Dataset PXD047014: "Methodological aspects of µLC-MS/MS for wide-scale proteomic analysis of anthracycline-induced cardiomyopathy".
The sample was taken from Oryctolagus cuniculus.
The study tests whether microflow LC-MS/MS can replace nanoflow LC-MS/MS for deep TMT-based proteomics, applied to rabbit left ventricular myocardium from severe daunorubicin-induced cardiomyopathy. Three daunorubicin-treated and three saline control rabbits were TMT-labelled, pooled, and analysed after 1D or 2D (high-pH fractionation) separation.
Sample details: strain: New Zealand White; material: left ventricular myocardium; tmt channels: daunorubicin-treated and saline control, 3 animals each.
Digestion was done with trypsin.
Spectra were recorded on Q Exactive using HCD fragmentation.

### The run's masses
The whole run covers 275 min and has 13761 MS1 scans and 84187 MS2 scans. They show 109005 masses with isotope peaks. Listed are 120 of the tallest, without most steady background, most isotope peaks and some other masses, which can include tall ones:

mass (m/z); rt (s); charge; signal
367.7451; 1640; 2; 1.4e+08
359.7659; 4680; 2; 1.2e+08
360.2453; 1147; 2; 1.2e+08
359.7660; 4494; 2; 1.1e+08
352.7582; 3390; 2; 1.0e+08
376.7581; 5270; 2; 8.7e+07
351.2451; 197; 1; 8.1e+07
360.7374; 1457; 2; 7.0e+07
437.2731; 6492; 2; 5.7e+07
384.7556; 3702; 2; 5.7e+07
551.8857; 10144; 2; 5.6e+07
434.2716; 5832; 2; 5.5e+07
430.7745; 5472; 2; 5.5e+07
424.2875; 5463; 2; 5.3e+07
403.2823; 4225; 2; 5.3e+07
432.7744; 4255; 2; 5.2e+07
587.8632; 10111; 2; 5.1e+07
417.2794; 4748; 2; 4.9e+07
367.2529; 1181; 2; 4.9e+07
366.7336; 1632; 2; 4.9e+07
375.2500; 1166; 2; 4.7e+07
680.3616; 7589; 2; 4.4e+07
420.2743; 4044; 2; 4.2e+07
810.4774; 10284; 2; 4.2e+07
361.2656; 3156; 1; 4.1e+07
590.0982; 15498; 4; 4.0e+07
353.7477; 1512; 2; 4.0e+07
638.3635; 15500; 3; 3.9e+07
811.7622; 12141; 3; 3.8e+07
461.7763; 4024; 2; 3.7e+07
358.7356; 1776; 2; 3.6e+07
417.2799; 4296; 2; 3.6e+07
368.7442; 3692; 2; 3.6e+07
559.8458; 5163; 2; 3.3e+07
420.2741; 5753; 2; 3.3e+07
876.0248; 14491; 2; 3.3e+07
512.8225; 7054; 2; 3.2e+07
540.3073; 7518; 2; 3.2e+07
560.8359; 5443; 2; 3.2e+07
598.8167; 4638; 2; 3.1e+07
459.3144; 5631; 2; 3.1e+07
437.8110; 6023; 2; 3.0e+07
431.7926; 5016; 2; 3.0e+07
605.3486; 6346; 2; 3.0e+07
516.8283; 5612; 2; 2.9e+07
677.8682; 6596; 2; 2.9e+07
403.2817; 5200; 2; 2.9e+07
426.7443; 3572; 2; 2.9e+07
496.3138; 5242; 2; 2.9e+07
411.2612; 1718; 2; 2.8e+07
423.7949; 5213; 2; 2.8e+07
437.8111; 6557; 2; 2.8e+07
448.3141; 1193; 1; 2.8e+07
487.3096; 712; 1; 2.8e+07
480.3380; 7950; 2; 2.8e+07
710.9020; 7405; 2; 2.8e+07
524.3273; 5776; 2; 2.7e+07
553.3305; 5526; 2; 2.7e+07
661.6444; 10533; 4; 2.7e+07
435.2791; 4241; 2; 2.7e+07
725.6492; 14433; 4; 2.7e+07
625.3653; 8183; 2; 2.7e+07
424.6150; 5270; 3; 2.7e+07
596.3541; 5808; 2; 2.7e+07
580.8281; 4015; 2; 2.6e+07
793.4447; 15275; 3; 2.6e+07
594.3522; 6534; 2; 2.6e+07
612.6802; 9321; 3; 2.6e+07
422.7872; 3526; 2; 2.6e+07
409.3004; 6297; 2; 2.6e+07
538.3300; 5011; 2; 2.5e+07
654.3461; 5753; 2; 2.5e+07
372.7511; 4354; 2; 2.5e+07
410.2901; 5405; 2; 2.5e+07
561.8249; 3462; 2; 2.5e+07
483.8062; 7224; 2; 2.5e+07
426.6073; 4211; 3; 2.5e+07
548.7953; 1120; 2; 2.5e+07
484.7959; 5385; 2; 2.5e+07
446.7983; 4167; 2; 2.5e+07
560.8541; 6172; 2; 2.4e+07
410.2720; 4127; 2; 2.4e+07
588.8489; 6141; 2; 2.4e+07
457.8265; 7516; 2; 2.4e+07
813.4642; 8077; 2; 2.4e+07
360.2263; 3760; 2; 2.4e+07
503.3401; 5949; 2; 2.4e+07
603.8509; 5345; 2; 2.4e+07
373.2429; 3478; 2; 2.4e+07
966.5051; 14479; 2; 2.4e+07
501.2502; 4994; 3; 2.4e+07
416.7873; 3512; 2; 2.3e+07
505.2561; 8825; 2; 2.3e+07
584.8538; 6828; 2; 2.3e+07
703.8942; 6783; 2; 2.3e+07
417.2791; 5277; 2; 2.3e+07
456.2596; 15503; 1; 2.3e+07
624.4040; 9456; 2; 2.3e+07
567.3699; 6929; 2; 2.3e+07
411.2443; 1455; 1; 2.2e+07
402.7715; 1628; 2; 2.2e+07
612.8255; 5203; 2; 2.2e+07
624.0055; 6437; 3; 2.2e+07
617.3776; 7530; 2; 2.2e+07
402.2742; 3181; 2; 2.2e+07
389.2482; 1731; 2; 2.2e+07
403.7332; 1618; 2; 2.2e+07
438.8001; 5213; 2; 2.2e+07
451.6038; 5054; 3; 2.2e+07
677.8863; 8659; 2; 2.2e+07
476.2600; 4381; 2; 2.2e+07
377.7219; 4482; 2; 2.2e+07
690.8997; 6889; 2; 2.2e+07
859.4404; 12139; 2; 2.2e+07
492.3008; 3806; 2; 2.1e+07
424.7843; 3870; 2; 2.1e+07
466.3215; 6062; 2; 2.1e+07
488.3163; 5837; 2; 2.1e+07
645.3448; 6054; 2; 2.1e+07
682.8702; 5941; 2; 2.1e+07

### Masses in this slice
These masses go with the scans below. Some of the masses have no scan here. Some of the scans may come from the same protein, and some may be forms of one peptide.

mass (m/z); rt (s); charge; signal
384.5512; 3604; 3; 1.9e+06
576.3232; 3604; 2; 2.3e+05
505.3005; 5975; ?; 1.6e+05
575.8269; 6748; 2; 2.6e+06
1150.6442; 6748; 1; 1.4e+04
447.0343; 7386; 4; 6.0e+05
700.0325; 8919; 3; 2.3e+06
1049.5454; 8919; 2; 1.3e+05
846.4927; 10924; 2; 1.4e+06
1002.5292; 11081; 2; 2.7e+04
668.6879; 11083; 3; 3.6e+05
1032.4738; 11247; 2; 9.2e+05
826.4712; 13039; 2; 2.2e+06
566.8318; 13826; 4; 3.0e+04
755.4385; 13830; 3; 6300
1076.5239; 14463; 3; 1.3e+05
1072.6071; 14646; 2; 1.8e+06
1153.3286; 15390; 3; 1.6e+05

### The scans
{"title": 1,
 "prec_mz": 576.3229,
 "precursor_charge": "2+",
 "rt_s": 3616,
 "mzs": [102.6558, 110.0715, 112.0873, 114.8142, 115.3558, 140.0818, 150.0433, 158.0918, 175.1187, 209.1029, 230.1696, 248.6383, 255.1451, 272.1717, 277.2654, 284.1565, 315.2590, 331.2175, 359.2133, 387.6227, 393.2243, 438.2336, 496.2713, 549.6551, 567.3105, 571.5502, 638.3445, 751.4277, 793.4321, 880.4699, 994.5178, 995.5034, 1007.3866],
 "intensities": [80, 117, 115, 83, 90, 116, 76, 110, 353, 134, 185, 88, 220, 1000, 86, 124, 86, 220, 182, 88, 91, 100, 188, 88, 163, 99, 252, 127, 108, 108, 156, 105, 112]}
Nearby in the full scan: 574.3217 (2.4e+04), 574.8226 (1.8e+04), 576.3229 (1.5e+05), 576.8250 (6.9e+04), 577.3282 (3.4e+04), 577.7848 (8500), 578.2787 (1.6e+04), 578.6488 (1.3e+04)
Assigned peaks:
175.1187 y1
272.1717 y2
793.4321 y7
359.2133 b1
496.2713 b2
567.3105 b3
638.3445 b4
751.4277 b5
880.4699 b6
158.0918 y1-NH3
255.1451 y2-NH3
331.2175 a1
209.1029 HA internal
393.2243 HAAL internal
110.0715 immonium H
112.0873 immonium R-NH3
230.1696 intact tag
Likeliest peptide: [+229.1629]-EHAALEPR
Confidence: confident, 99%
Source protein: Aconitate hydratase, mitochondrial (ACO2, G1TUX2)

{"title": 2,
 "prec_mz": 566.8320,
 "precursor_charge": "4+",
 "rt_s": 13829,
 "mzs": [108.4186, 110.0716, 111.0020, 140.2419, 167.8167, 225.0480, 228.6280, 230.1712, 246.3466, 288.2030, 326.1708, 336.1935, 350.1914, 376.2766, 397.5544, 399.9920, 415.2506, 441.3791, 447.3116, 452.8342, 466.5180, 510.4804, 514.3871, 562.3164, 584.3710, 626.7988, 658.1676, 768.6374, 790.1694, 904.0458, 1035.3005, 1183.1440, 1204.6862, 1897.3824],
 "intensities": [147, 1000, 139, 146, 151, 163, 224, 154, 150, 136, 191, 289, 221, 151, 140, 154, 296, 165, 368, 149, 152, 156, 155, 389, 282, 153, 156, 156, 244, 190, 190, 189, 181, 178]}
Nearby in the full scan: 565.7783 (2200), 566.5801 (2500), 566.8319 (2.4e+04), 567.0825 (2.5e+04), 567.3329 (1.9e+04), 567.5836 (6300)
Assigned peaks:
376.2766 y1
447.3116 y2
584.3710 y3
415.2506 b2
562.3164 b3
350.1914 b4²⁺
326.1708 PLD internal
110.0716 immonium H
230.1712 intact tag
Likeliest peptide: [+229.1629]-GQFHLPLDMVTLVHAK[+229.1629]
Confidence: probable, 90%
Source protein: Nebulin-related-anchoring protein (NRAP, G1T0G9)

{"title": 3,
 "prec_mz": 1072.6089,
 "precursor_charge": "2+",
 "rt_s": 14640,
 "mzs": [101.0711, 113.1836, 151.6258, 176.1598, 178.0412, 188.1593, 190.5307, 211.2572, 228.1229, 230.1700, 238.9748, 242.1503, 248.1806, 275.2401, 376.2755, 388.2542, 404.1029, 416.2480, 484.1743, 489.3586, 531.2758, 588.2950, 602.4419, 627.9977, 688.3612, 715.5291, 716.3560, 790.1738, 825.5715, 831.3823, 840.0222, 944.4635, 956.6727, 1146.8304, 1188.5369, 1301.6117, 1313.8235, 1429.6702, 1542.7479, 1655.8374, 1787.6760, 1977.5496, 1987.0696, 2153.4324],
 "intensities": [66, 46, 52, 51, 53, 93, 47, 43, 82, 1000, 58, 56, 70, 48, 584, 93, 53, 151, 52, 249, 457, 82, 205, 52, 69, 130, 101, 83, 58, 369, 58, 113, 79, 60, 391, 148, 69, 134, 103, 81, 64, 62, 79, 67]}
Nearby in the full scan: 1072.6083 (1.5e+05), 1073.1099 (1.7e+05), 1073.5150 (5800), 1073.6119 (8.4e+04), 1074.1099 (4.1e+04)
Assigned peaks:
376.2755 y1
489.3586 y2
602.4419 y3
715.5291 y4
956.6727 y6
1313.8235 y9
416.2480 b1
531.2758 b2
588.2950 b3
716.3560 b4
831.3823 b5
944.4635 b6
1188.5369 b8
1301.6117 b9
1429.6702 b10
1542.7479 b11
1655.8374 b12
388.2542 a1
688.3612 a4
242.1503 LQ internal
101.0711 immonium Q
230.1700 intact tag
Likeliest peptide: [+229.1629]-WDGQDLEDLQILIK[+229.1629]
Confidence: confident, 99%
Source protein: Aconitate hydratase, mitochondrial (ACO2, G1TUX2)

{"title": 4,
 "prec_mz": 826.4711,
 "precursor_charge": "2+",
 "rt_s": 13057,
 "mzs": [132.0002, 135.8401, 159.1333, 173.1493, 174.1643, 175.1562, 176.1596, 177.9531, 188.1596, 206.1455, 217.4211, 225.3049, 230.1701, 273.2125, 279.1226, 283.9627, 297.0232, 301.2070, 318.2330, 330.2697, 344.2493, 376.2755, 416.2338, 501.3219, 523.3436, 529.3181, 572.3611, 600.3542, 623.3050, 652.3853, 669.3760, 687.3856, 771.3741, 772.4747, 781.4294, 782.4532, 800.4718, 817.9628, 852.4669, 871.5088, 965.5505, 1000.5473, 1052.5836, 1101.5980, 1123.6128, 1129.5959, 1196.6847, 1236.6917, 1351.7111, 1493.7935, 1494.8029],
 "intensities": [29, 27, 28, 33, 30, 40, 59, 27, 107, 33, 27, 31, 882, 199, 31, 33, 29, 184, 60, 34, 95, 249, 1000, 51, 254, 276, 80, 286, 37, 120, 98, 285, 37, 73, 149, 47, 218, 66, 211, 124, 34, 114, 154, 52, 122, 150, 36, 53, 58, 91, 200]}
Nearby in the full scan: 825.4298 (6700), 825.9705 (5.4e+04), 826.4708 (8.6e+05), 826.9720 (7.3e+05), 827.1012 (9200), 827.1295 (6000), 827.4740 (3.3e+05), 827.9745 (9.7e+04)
Assigned peaks:
376.2755 y1
523.3436 y2
652.3853 y3
781.4294 y4
852.4669 y5
965.5505 y6
1052.5836 y7
1123.6128 y8
1236.6917 y9
301.2070 b1
416.2338 b2
529.3181 b3
600.3542 b4
687.3856 b5
800.4718 b6
871.5088 b7
1000.5473 b8
1129.5959 b9
669.3760 b5-H2O
782.4532 b6-H2O
273.2125 a1
501.3219 a3
572.3611 a4
772.4747 a6
1101.5980 a9
817.9628 precursor-NH3²⁺
230.1701 intact tag
Likeliest peptide: [+229.1629]-ADIASLAEEFK[+229.1629]
Confidence: confident, 99%
Source protein: Aconitate hydratase, mitochondrial (ACO2, G1TUX2)

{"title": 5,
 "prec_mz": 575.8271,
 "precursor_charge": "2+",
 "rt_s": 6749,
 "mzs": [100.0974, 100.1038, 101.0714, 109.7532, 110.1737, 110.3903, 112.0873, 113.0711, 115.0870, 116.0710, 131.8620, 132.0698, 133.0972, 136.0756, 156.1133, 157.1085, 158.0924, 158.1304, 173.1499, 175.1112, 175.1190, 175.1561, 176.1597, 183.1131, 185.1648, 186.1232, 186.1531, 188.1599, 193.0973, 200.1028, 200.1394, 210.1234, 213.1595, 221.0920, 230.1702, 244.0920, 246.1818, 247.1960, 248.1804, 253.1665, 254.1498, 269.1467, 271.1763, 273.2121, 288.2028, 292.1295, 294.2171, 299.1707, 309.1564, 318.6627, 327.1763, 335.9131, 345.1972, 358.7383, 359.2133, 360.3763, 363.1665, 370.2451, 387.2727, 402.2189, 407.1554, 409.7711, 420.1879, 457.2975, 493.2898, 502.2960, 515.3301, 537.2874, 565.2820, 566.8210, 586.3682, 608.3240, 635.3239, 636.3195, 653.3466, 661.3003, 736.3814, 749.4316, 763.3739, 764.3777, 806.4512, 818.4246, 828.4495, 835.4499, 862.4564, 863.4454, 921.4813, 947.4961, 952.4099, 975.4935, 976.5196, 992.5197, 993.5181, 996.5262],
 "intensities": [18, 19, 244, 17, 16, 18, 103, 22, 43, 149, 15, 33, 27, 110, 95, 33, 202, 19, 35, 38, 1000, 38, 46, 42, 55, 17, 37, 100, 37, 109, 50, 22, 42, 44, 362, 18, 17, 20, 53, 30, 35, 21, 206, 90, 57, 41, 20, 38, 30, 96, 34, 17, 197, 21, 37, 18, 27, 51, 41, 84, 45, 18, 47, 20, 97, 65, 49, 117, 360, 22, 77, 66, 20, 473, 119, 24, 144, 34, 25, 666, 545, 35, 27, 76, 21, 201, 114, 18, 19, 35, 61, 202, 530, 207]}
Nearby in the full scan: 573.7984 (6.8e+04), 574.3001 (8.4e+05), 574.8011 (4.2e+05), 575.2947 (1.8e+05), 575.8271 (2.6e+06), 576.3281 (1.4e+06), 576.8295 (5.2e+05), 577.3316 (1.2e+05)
Assigned peaks:
175.1190 y1
288.2028 y2
387.2727 y3
515.3301 y4
586.3682 y5
749.4316 y6
806.4512 y7
345.1972 b1
402.2189 b2
565.2820 b3
636.3195 b4
764.3777 b5
863.4454 b6
157.1085 y1-H2O
158.0924 y1-NH3
271.1763 y2-NH3
370.2451 y3-NH3
537.2874 a3
608.3240 a4
736.3814 a5
835.4499 a6
566.8210 precursor-H2O²⁺
185.1648 VL-CO internal
193.0973 GY-CO internal
200.1028 AQ internal
213.1595 VL internal
221.0920 GY internal
292.1295 GYA internal
299.1707 AQV internal
363.1665 YAQ internal
420.1879 GYAQ internal
101.0714 immonium Q
112.0873 immonium R-NH3
136.0756 immonium Y
230.1702 intact tag
Likeliest peptide: [+229.1629]-DGYAQVLR
Confidence: confident, 99%
Source protein: Aconitate hydratase, mitochondrial (ACO2, G1TUX2)

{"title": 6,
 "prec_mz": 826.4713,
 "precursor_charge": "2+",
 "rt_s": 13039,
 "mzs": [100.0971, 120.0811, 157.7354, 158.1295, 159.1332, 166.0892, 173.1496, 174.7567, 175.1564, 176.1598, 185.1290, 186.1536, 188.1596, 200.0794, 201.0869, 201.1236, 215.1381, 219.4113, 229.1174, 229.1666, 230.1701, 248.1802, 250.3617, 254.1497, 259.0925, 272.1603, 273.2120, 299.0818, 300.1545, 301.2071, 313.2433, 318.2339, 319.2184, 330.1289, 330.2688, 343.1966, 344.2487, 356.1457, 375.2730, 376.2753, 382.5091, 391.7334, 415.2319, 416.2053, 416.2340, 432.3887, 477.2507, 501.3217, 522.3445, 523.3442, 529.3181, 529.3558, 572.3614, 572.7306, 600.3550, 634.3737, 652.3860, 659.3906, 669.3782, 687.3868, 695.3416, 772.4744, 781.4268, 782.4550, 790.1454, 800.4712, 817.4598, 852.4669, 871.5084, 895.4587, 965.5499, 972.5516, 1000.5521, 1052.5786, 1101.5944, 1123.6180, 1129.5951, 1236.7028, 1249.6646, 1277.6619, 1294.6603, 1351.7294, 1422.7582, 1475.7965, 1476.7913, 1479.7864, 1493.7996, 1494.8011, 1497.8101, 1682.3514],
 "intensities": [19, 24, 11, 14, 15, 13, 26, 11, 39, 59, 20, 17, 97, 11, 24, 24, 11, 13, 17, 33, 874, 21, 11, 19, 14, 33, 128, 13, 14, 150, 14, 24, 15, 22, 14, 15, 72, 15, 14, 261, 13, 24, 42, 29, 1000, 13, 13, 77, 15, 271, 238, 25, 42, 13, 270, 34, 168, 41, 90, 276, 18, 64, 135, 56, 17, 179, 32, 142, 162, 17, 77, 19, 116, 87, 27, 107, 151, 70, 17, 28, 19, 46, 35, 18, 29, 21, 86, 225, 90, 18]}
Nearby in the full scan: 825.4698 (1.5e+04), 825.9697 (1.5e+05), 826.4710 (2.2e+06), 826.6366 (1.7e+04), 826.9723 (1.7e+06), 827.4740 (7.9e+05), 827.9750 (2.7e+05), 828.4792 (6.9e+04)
Same precursor as scan 4 and at about the same time. The peaks in common include that scan's y2, y3, y4, y5, y6, y7, y8 and y9.
Assigned peaks:
376.2753 y1
523.3442 y2
652.3860 y3
781.4268 y4
852.4669 y5
965.5499 y6
1052.5786 y7
1123.6180 y8
1236.7028 y9
1351.7294 y10
301.2071 b1
416.2340 b2
529.3181 b3
600.3550 b4
687.3868 b5
800.4712 b6
871.5084 b7
1000.5521 b8
1129.5951 b9
634.3737 y3-H2O
669.3782 b5-H2O
782.4550 b6-H2O
273.2120 a1
501.3217 a3
572.3614 a4
659.3906 a5
772.4744 a6
972.5516 a8
1101.5944 a9
817.4598 precursor-H2O²⁺
185.1290 IA internal
201.0869 AE internal
201.1236 SL internal
229.1174 DI internal
254.1497 IAS-H2O internal
259.0925 EE internal
272.1603 IAS internal
300.1545 DIA internal
330.1289 AEE internal
343.1966 ASLA internal
120.0811 immonium F
230.1701 intact tag
Likeliest peptide: [+229.1629]-ADIASLAEEFK[+229.1629]
Confidence: confident, 99%
Source protein: Aconitate hydratase, mitochondrial (ACO2, G1TUX2)

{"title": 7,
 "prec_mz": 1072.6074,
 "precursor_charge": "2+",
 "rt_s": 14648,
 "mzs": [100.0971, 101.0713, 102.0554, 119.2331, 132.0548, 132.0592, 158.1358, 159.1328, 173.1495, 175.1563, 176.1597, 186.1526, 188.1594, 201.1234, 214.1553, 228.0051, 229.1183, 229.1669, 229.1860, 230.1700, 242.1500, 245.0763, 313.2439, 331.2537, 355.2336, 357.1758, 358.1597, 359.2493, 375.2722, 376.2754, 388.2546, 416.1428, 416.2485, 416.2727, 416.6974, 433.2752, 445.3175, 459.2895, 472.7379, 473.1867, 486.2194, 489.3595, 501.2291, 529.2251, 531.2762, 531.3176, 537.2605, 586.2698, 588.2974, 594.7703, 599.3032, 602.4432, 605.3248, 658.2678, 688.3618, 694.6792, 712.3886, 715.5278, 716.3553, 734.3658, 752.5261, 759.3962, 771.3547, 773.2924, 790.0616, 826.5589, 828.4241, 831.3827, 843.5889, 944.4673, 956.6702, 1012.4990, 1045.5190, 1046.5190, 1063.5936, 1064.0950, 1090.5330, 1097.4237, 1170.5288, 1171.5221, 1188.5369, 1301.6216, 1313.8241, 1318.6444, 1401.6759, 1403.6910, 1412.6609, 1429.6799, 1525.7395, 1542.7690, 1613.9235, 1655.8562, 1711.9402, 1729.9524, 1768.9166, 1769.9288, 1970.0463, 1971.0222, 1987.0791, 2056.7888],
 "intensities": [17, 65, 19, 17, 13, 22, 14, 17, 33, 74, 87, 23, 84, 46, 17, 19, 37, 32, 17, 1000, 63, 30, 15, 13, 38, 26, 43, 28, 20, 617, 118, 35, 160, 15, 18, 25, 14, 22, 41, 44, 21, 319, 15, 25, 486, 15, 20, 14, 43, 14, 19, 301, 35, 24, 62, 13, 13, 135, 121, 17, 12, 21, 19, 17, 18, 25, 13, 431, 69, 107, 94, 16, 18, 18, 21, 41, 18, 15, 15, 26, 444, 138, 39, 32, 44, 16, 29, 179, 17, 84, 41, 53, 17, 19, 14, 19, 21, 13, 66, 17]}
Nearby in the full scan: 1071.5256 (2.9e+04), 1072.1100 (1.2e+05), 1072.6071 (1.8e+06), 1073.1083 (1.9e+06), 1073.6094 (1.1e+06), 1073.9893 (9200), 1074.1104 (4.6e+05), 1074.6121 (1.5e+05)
The same precursor as scan 3 and at about the same time. The peaks in common include that scan's b11, b12, y1, y2, y3, y4, y6 and y9.
Assigned peaks:
376.2754 y1
489.3595 y2
602.4432 y3
715.5278 y4
843.5889 y5
956.6702 y6
1313.8241 y9
1613.9235 y12
416.2485 b1
531.2762 b2
588.2974 b3
716.3553 b4
831.3827 b5
944.4673 b6
1188.5369 b8
1301.6216 b9
1429.6799 b10
1542.7690 b11
1655.8562 b12
1768.9166 b13
359.2493 y1-NH3
826.5589 y5-NH3
1711.9402 y13-NH3
1170.5288 b8-H2O
1412.6609 b10-NH3
1525.7395 b11-NH3
388.2546 a1
688.3618 a4
1401.6759 a10
1063.5936 precursor-H2O²⁺
1064.0950 precursor-NH3²⁺
201.1234 DL-CO internal
214.1553 LQ-CO internal
229.1183 DL internal
242.1500 LQ internal
245.0763 ED internal
355.2336 LQI internal
357.1758 QDL internal
358.1597 DLE internal
416.1428 DGQD internal
473.1867 DLED internal
486.2194 QDLE internal
101.0713 immonium Q
102.0554 immonium E
230.1700 intact tag
1769.9288 b13 13C
Likeliest peptide: [+229.1629]-WDGQDLEDLQILIK[+229.1629]
Confidence: confident, 99%
Source protein: Aconitate hydratase, mitochondrial (ACO2, G1TUX2)

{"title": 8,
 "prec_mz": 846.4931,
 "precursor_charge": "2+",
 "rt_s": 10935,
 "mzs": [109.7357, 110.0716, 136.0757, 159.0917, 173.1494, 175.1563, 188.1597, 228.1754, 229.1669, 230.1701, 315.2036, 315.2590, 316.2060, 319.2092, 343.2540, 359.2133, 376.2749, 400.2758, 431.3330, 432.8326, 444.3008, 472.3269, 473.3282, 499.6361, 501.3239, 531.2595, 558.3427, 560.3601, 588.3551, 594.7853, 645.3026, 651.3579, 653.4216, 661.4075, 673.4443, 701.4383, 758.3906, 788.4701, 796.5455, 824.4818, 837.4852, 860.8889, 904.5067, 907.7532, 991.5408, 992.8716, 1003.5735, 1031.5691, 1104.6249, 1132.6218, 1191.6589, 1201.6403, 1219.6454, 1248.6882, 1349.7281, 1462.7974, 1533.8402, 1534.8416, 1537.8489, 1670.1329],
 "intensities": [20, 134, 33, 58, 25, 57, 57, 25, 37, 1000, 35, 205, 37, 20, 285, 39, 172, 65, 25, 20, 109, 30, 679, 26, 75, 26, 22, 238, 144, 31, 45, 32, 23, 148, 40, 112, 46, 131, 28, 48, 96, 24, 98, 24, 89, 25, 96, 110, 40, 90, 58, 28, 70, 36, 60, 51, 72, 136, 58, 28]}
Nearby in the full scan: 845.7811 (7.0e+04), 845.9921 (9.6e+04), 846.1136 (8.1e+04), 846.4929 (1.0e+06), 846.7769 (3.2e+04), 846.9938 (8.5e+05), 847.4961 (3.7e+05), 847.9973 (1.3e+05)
Assigned peaks:
376.2749 y1
473.3282 y2
560.3601 y3
661.4075 y4
904.5067 y6
991.5408 y7
1104.6249 y8
1191.6589 y9
1248.6882 y10
1349.7281 y11
343.2540 b1
444.3008 b2
501.3239 b3
588.3551 b4
701.4383 b5
788.4701 b6
1031.5691 b8
1132.6218 b9
1219.6454 b10
1201.6403 b10-H2O
315.2590 a1
673.4443 a5
1003.5735 a8
837.4852 precursor-H2O²⁺
159.0917 immonium W
230.1701 intact tag
Likeliest peptide: [+229.1629]-LTGSLSGWTSPK[+229.1629]
Confidence: confident, 99%
Source protein: Aconitate hydratase, mitochondrial (ACO2, G1TUX2)

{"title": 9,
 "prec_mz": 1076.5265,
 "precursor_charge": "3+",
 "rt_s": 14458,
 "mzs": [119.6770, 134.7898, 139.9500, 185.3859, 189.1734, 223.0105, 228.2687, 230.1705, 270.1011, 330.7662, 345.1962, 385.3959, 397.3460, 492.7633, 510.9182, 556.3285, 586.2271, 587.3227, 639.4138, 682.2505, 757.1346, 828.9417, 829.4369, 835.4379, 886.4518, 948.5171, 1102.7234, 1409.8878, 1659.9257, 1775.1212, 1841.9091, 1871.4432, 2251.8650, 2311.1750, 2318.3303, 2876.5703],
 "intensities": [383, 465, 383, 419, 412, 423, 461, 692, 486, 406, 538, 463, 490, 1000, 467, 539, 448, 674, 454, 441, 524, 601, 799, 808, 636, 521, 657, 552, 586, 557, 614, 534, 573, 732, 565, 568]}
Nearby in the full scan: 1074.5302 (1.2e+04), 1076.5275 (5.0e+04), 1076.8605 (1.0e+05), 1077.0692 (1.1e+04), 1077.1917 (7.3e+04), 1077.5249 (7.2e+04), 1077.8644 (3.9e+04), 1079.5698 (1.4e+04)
Assigned peaks:
556.3285 y4
492.7633 y8²⁺
828.9417 y14²⁺
886.4518 y15²⁺
345.1962 b1
587.3227 b3
835.4379 b5
948.5171 b6
230.1705 intact tag
829.4369 y14²⁺ 13C
Likeliest peptide: [+229.1629]-DLEFTIYDDDDVSPFLEGLEERPQR
Confidence: probable, 90%
Source protein: Proteasome subunit alpha type (PSMA1, G1SDA8)

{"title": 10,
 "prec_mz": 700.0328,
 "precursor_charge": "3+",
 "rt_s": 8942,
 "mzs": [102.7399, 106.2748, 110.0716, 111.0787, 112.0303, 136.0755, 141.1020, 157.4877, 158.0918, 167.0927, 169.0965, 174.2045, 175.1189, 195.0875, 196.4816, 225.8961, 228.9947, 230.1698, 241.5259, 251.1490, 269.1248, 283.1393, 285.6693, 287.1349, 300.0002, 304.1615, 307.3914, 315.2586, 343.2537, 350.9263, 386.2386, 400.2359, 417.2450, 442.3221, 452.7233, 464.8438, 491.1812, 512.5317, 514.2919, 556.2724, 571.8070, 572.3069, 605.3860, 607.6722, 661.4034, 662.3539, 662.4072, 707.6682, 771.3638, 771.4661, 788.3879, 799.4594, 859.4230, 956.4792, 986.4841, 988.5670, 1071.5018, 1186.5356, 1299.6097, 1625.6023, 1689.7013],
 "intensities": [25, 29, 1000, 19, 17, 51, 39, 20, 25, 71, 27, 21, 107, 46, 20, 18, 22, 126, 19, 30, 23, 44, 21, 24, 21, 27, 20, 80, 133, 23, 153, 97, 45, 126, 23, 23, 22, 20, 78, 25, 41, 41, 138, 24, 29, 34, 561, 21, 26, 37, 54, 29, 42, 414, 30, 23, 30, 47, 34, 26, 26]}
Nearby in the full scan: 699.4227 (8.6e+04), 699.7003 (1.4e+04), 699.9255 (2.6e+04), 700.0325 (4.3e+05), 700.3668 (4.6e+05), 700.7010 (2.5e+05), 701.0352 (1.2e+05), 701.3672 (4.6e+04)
Assigned peaks:
175.1189 y1
304.1615 y2
417.2450 y3
788.3879 y6
859.4230 y7
956.4792 y8
1071.5018 y9
1186.5356 y10
1299.6097 y11
343.2537 b1
442.3221 b2
605.3860 b3
662.4072 b4
799.4594 b5
400.2359 b5²⁺
514.2919 b7²⁺
571.8070 b8²⁺
158.0918 y1-NH3
287.1349 y2-NH3
771.3638 y6-NH3
315.2586 a1
771.4661 a5
141.1020 PA-CO internal
167.0927 GH-CO internal
169.0965 PA internal
195.0875 GH internal
251.1490 HL internal
283.1393 PAN internal
110.0716 immonium H
136.0755 immonium Y
230.1698 intact tag
572.3069 b8²⁺ 13C
Likeliest peptide: [+229.1629]-IVYGHLDDPANQEIER
Confidence: confident, 99%
Source protein: Aconitate hydratase, mitochondrial (ACO2, G1TUX2)

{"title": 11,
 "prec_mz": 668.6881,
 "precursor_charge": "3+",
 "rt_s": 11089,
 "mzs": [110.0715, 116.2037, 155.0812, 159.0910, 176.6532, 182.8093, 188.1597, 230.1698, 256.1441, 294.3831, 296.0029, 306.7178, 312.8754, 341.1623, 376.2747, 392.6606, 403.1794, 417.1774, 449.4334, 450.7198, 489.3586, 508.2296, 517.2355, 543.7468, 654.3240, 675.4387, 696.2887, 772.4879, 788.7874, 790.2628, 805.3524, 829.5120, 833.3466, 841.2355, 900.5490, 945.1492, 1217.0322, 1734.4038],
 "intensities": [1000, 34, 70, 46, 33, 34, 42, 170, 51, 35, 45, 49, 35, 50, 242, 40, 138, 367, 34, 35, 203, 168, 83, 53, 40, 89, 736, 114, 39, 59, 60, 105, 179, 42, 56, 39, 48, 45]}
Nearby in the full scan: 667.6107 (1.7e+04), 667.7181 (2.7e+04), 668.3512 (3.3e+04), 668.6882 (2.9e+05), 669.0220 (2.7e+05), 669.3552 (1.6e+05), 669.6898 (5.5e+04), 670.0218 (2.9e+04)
Assigned peaks:
376.2747 y1
489.3586 y2
675.4387 y3
772.4879 y4
829.5120 y5
900.5490 y6
696.2887 b4
833.3466 b5
417.1774 b5²⁺
517.2355 b7²⁺
508.2296 b7-H2O²⁺
543.7468 b8-H2O²⁺
805.3524 a5
155.0812 GP internal
341.1623 GPW internal
110.0715 immonium H
159.0910 immonium W
230.1698 intact tag
Likeliest peptide: [+229.1629]-C[+45.9877]TTDHISAAGPWLK[+229.1629]
Confidence: confident, 99%
Source protein: Aconitate hydratase, mitochondrial (ACO2, G1TUX2)

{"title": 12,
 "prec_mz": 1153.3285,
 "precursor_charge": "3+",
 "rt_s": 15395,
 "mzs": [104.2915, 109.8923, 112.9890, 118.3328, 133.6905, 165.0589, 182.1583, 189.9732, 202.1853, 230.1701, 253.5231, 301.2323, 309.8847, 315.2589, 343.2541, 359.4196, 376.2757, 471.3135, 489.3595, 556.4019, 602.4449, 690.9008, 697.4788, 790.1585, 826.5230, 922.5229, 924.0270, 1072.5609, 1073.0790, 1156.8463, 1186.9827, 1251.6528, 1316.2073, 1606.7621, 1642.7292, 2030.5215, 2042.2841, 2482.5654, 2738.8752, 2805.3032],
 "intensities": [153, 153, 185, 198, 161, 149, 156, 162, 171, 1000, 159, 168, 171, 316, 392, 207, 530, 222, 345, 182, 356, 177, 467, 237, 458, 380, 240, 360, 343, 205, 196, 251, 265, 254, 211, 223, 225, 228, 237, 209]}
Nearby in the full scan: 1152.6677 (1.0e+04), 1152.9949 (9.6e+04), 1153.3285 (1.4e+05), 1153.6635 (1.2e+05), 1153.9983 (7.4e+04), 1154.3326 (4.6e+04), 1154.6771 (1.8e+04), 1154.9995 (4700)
Assigned peaks:
376.2757 y1
489.3595 y2
602.4449 y3
1316.2073 y18²⁺
343.2541 b1
471.3135 b2
697.4788 b4
826.5230 b5
922.5229 b11²⁺
1072.5609 b14²⁺
315.2589 a1
556.4019 a3
230.1701 intact tag
Likeliest peptide: [+229.1629]-LQLLEPFDK[+229.1629]WDGQDLEDLQILIK[+229.1629] selected as M+1
Confidence: probable, 90%
Source protein: Aconitate hydratase, mitochondrial (ACO2, G1TUX2)

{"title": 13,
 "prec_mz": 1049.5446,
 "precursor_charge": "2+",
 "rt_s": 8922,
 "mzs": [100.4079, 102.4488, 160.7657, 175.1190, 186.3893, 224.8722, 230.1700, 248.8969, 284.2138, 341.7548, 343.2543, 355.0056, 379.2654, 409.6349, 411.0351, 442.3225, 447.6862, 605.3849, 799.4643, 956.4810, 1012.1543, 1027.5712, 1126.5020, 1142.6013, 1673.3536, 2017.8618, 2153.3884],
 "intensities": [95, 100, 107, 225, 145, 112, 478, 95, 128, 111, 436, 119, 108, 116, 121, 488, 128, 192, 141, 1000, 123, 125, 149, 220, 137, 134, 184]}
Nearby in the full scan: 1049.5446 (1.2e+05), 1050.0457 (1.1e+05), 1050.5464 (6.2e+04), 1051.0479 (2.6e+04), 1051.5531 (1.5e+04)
Same neutral mass as scan 10, at another charge and at about the same time. Recurring here: that scan's b1, b2, b3, b5, y1 and y8.
Assigned peaks:
175.1190 y1
956.4810 y8
343.2543 b1
442.3225 b2
605.3849 b3
799.4643 b5
1027.5712 b7
1142.6013 b8
230.1700 intact tag
Likeliest peptide: [+229.1629]-IVYGHLDDPANQEIER
Confidence: probable, 90%
Source protein: Aconitate hydratase, mitochondrial (ACO2, G1TUX2)

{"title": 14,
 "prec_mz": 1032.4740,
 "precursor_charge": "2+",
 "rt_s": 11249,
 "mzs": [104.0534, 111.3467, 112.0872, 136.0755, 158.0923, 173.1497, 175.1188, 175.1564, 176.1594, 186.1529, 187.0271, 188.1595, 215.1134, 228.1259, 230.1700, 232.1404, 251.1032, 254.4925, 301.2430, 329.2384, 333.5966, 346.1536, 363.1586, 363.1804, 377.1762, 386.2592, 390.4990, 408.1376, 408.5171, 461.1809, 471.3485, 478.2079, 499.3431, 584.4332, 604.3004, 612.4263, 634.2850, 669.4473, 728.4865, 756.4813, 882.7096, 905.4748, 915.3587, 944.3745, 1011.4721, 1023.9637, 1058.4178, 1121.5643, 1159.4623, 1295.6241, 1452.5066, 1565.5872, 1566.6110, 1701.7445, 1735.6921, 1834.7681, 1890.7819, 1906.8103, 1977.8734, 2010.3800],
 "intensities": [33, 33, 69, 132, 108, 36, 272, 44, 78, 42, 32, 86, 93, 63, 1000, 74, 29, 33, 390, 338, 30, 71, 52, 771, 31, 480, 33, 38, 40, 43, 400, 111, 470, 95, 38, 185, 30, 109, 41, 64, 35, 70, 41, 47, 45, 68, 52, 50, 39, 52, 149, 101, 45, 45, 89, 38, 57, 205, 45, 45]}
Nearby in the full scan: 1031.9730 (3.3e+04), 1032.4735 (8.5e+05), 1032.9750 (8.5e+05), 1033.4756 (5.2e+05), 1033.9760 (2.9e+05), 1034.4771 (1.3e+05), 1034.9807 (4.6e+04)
Assigned peaks:
175.1188 y1
232.1404 y2
363.1804 y3
478.2079 y4
944.3745 y8
1058.4178 y9
1159.4623 y10
1452.5066 y13
1565.5872 y14
1735.6921 y16
329.2384 b1
386.2592 b2
499.3431 b3
612.4263 b4
669.4473 b5
756.4813 b6
905.4748 b7
1701.7445 b14
158.0923 y1-NH3
215.1134 y2-NH3
346.1536 y3-NH3
461.1809 y4-NH3
301.2430 a1
471.3485 a3
584.4332 a4
728.4865 a6
1023.9637 precursor-NH3²⁺
251.1032 SY internal
408.1376 YED internal
104.0534 immonium M
112.0872 immonium R-NH3
136.0755 immonium Y
230.1700 intact tag
Likeliest peptide: [+229.1629]-VGLIGSC[+45.9877]TNSSYEDMGR
Confidence: confident, 99%
Source protein: Aconitate hydratase, mitochondrial (ACO2, G1TUX2)

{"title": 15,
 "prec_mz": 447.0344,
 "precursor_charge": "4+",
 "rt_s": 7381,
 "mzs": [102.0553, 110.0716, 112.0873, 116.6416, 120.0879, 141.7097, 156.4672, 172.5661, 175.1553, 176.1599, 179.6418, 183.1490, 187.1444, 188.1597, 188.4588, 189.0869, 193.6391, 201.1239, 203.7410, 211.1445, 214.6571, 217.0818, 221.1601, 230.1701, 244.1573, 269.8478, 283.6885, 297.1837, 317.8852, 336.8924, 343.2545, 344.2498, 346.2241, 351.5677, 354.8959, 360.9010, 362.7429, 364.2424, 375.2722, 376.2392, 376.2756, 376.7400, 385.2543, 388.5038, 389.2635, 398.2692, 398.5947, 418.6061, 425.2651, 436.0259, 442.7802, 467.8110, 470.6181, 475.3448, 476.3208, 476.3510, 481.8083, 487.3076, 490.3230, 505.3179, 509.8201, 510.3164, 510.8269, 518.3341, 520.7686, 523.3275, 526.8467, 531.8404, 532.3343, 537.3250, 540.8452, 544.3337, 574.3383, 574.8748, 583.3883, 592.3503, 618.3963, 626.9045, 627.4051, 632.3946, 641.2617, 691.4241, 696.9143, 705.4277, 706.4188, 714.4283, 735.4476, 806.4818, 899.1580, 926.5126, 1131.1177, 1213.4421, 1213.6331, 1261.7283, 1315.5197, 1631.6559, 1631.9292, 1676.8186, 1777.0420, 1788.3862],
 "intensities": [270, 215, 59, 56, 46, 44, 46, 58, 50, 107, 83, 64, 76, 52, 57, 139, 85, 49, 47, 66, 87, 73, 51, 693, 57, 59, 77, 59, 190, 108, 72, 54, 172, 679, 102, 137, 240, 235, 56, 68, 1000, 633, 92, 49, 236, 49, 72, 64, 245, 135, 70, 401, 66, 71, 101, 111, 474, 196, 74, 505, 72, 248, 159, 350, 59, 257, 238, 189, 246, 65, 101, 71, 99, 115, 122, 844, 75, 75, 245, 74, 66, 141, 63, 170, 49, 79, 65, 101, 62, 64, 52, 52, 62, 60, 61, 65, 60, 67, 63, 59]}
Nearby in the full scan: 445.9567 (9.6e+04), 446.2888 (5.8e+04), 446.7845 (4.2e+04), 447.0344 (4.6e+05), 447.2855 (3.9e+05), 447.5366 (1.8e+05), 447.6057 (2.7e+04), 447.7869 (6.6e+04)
Assigned peaks:
376.2756 y1
505.3179 y2
592.3503 y3
705.4277 y4
806.4818 y5
193.6391 b1²⁺
385.2543 b4²⁺
490.3230 b6²⁺
540.8452 b7²⁺
360.9010 b7³⁺
398.5947 b8³⁺
470.6181 b10³⁺
487.3076 y2-H2O
244.1573 y2-H2O²⁺
574.3383 y3-H2O
691.4241 y10-H2O²⁺
376.7400 b4-NH3²⁺
425.2651 b5-NH3²⁺
481.8083 b6-NH3²⁺
531.8404 b7-H2O²⁺
532.3343 b7-NH3²⁺
632.3946 b9-NH3²⁺
696.9143 b10-NH3²⁺
442.7802 precursor-NH3⁴⁺
102.0553 immonium E
112.0873 immonium R-NH3
230.1701 intact tag
Likeliest peptide: [+229.1629]-RLNRPLTLSEK[+229.1629]
Confidence: confident, 99%
Source protein: Aconitate hydratase, mitochondrial (ACO2, G1TUX2)

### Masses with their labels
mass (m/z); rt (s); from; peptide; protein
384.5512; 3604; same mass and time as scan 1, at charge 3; [+229.1629]-EHAALEPR; ACO2
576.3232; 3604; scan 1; [+229.1629]-EHAALEPR; ACO2
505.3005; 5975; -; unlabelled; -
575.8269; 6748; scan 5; [+229.1629]-DGYAQVLR; ACO2
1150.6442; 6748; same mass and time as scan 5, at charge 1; [+229.1629]-DGYAQVLR; ACO2
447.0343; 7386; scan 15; [+229.1629]-RLNRPLTLSEK[+229.1629]; ACO2
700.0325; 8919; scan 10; [+229.1629]-IVYGHLDDPANQEIER; ACO2
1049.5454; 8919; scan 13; [+229.1629]-IVYGHLDDPANQEIER; ACO2
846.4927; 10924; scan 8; [+229.1629]-LTGSLSGWTSPK[+229.1629]; ACO2
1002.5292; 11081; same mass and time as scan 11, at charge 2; [+229.1629]-C[+45.9877]TTDHISAAGPWLK[+229.1629]; ACO2
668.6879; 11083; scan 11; [+229.1629]-C[+45.9877]TTDHISAAGPWLK[+229.1629]; ACO2
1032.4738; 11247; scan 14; [+229.1629]-VGLIGSC[+45.9877]TNSSYEDMGR; ACO2
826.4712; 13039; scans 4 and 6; [+229.1629]-ADIASLAEEFK[+229.1629]; ACO2
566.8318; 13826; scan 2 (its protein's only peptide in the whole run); [+229.1629]-GQFHLPLDMVTLVHAK[+229.1629]; NRAP (rests on one peptide)
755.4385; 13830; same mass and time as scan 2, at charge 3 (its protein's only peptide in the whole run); [+229.1629]-GQFHLPLDMVTLVHAK[+229.1629]; NRAP (rests on one peptide)
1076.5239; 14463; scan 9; [+229.1629]-DLEFTIYDDDDVSPFLEGLEERPQR; PSMA1
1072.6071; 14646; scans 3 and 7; [+229.1629]-WDGQDLEDLQILIK[+229.1629]; ACO2
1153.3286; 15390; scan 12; [+229.1629]-LQLLEPFDK[+229.1629]WDGQDLEDLQILIK[+229.1629] selected as M+1; ACO2

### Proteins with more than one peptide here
- Scans 1, 3, 4, 5, 6, 7, 8, 10, 11, 12, 13, 14 and 15: 10 peptides of Aconitate hydratase, mitochondrial (ACO2, G1TUX2). These scans cover residues 76-102, 252-263, 331-341, 397-413, 448-455, 583-605, 610-623 and 690-697 of its 798 residues.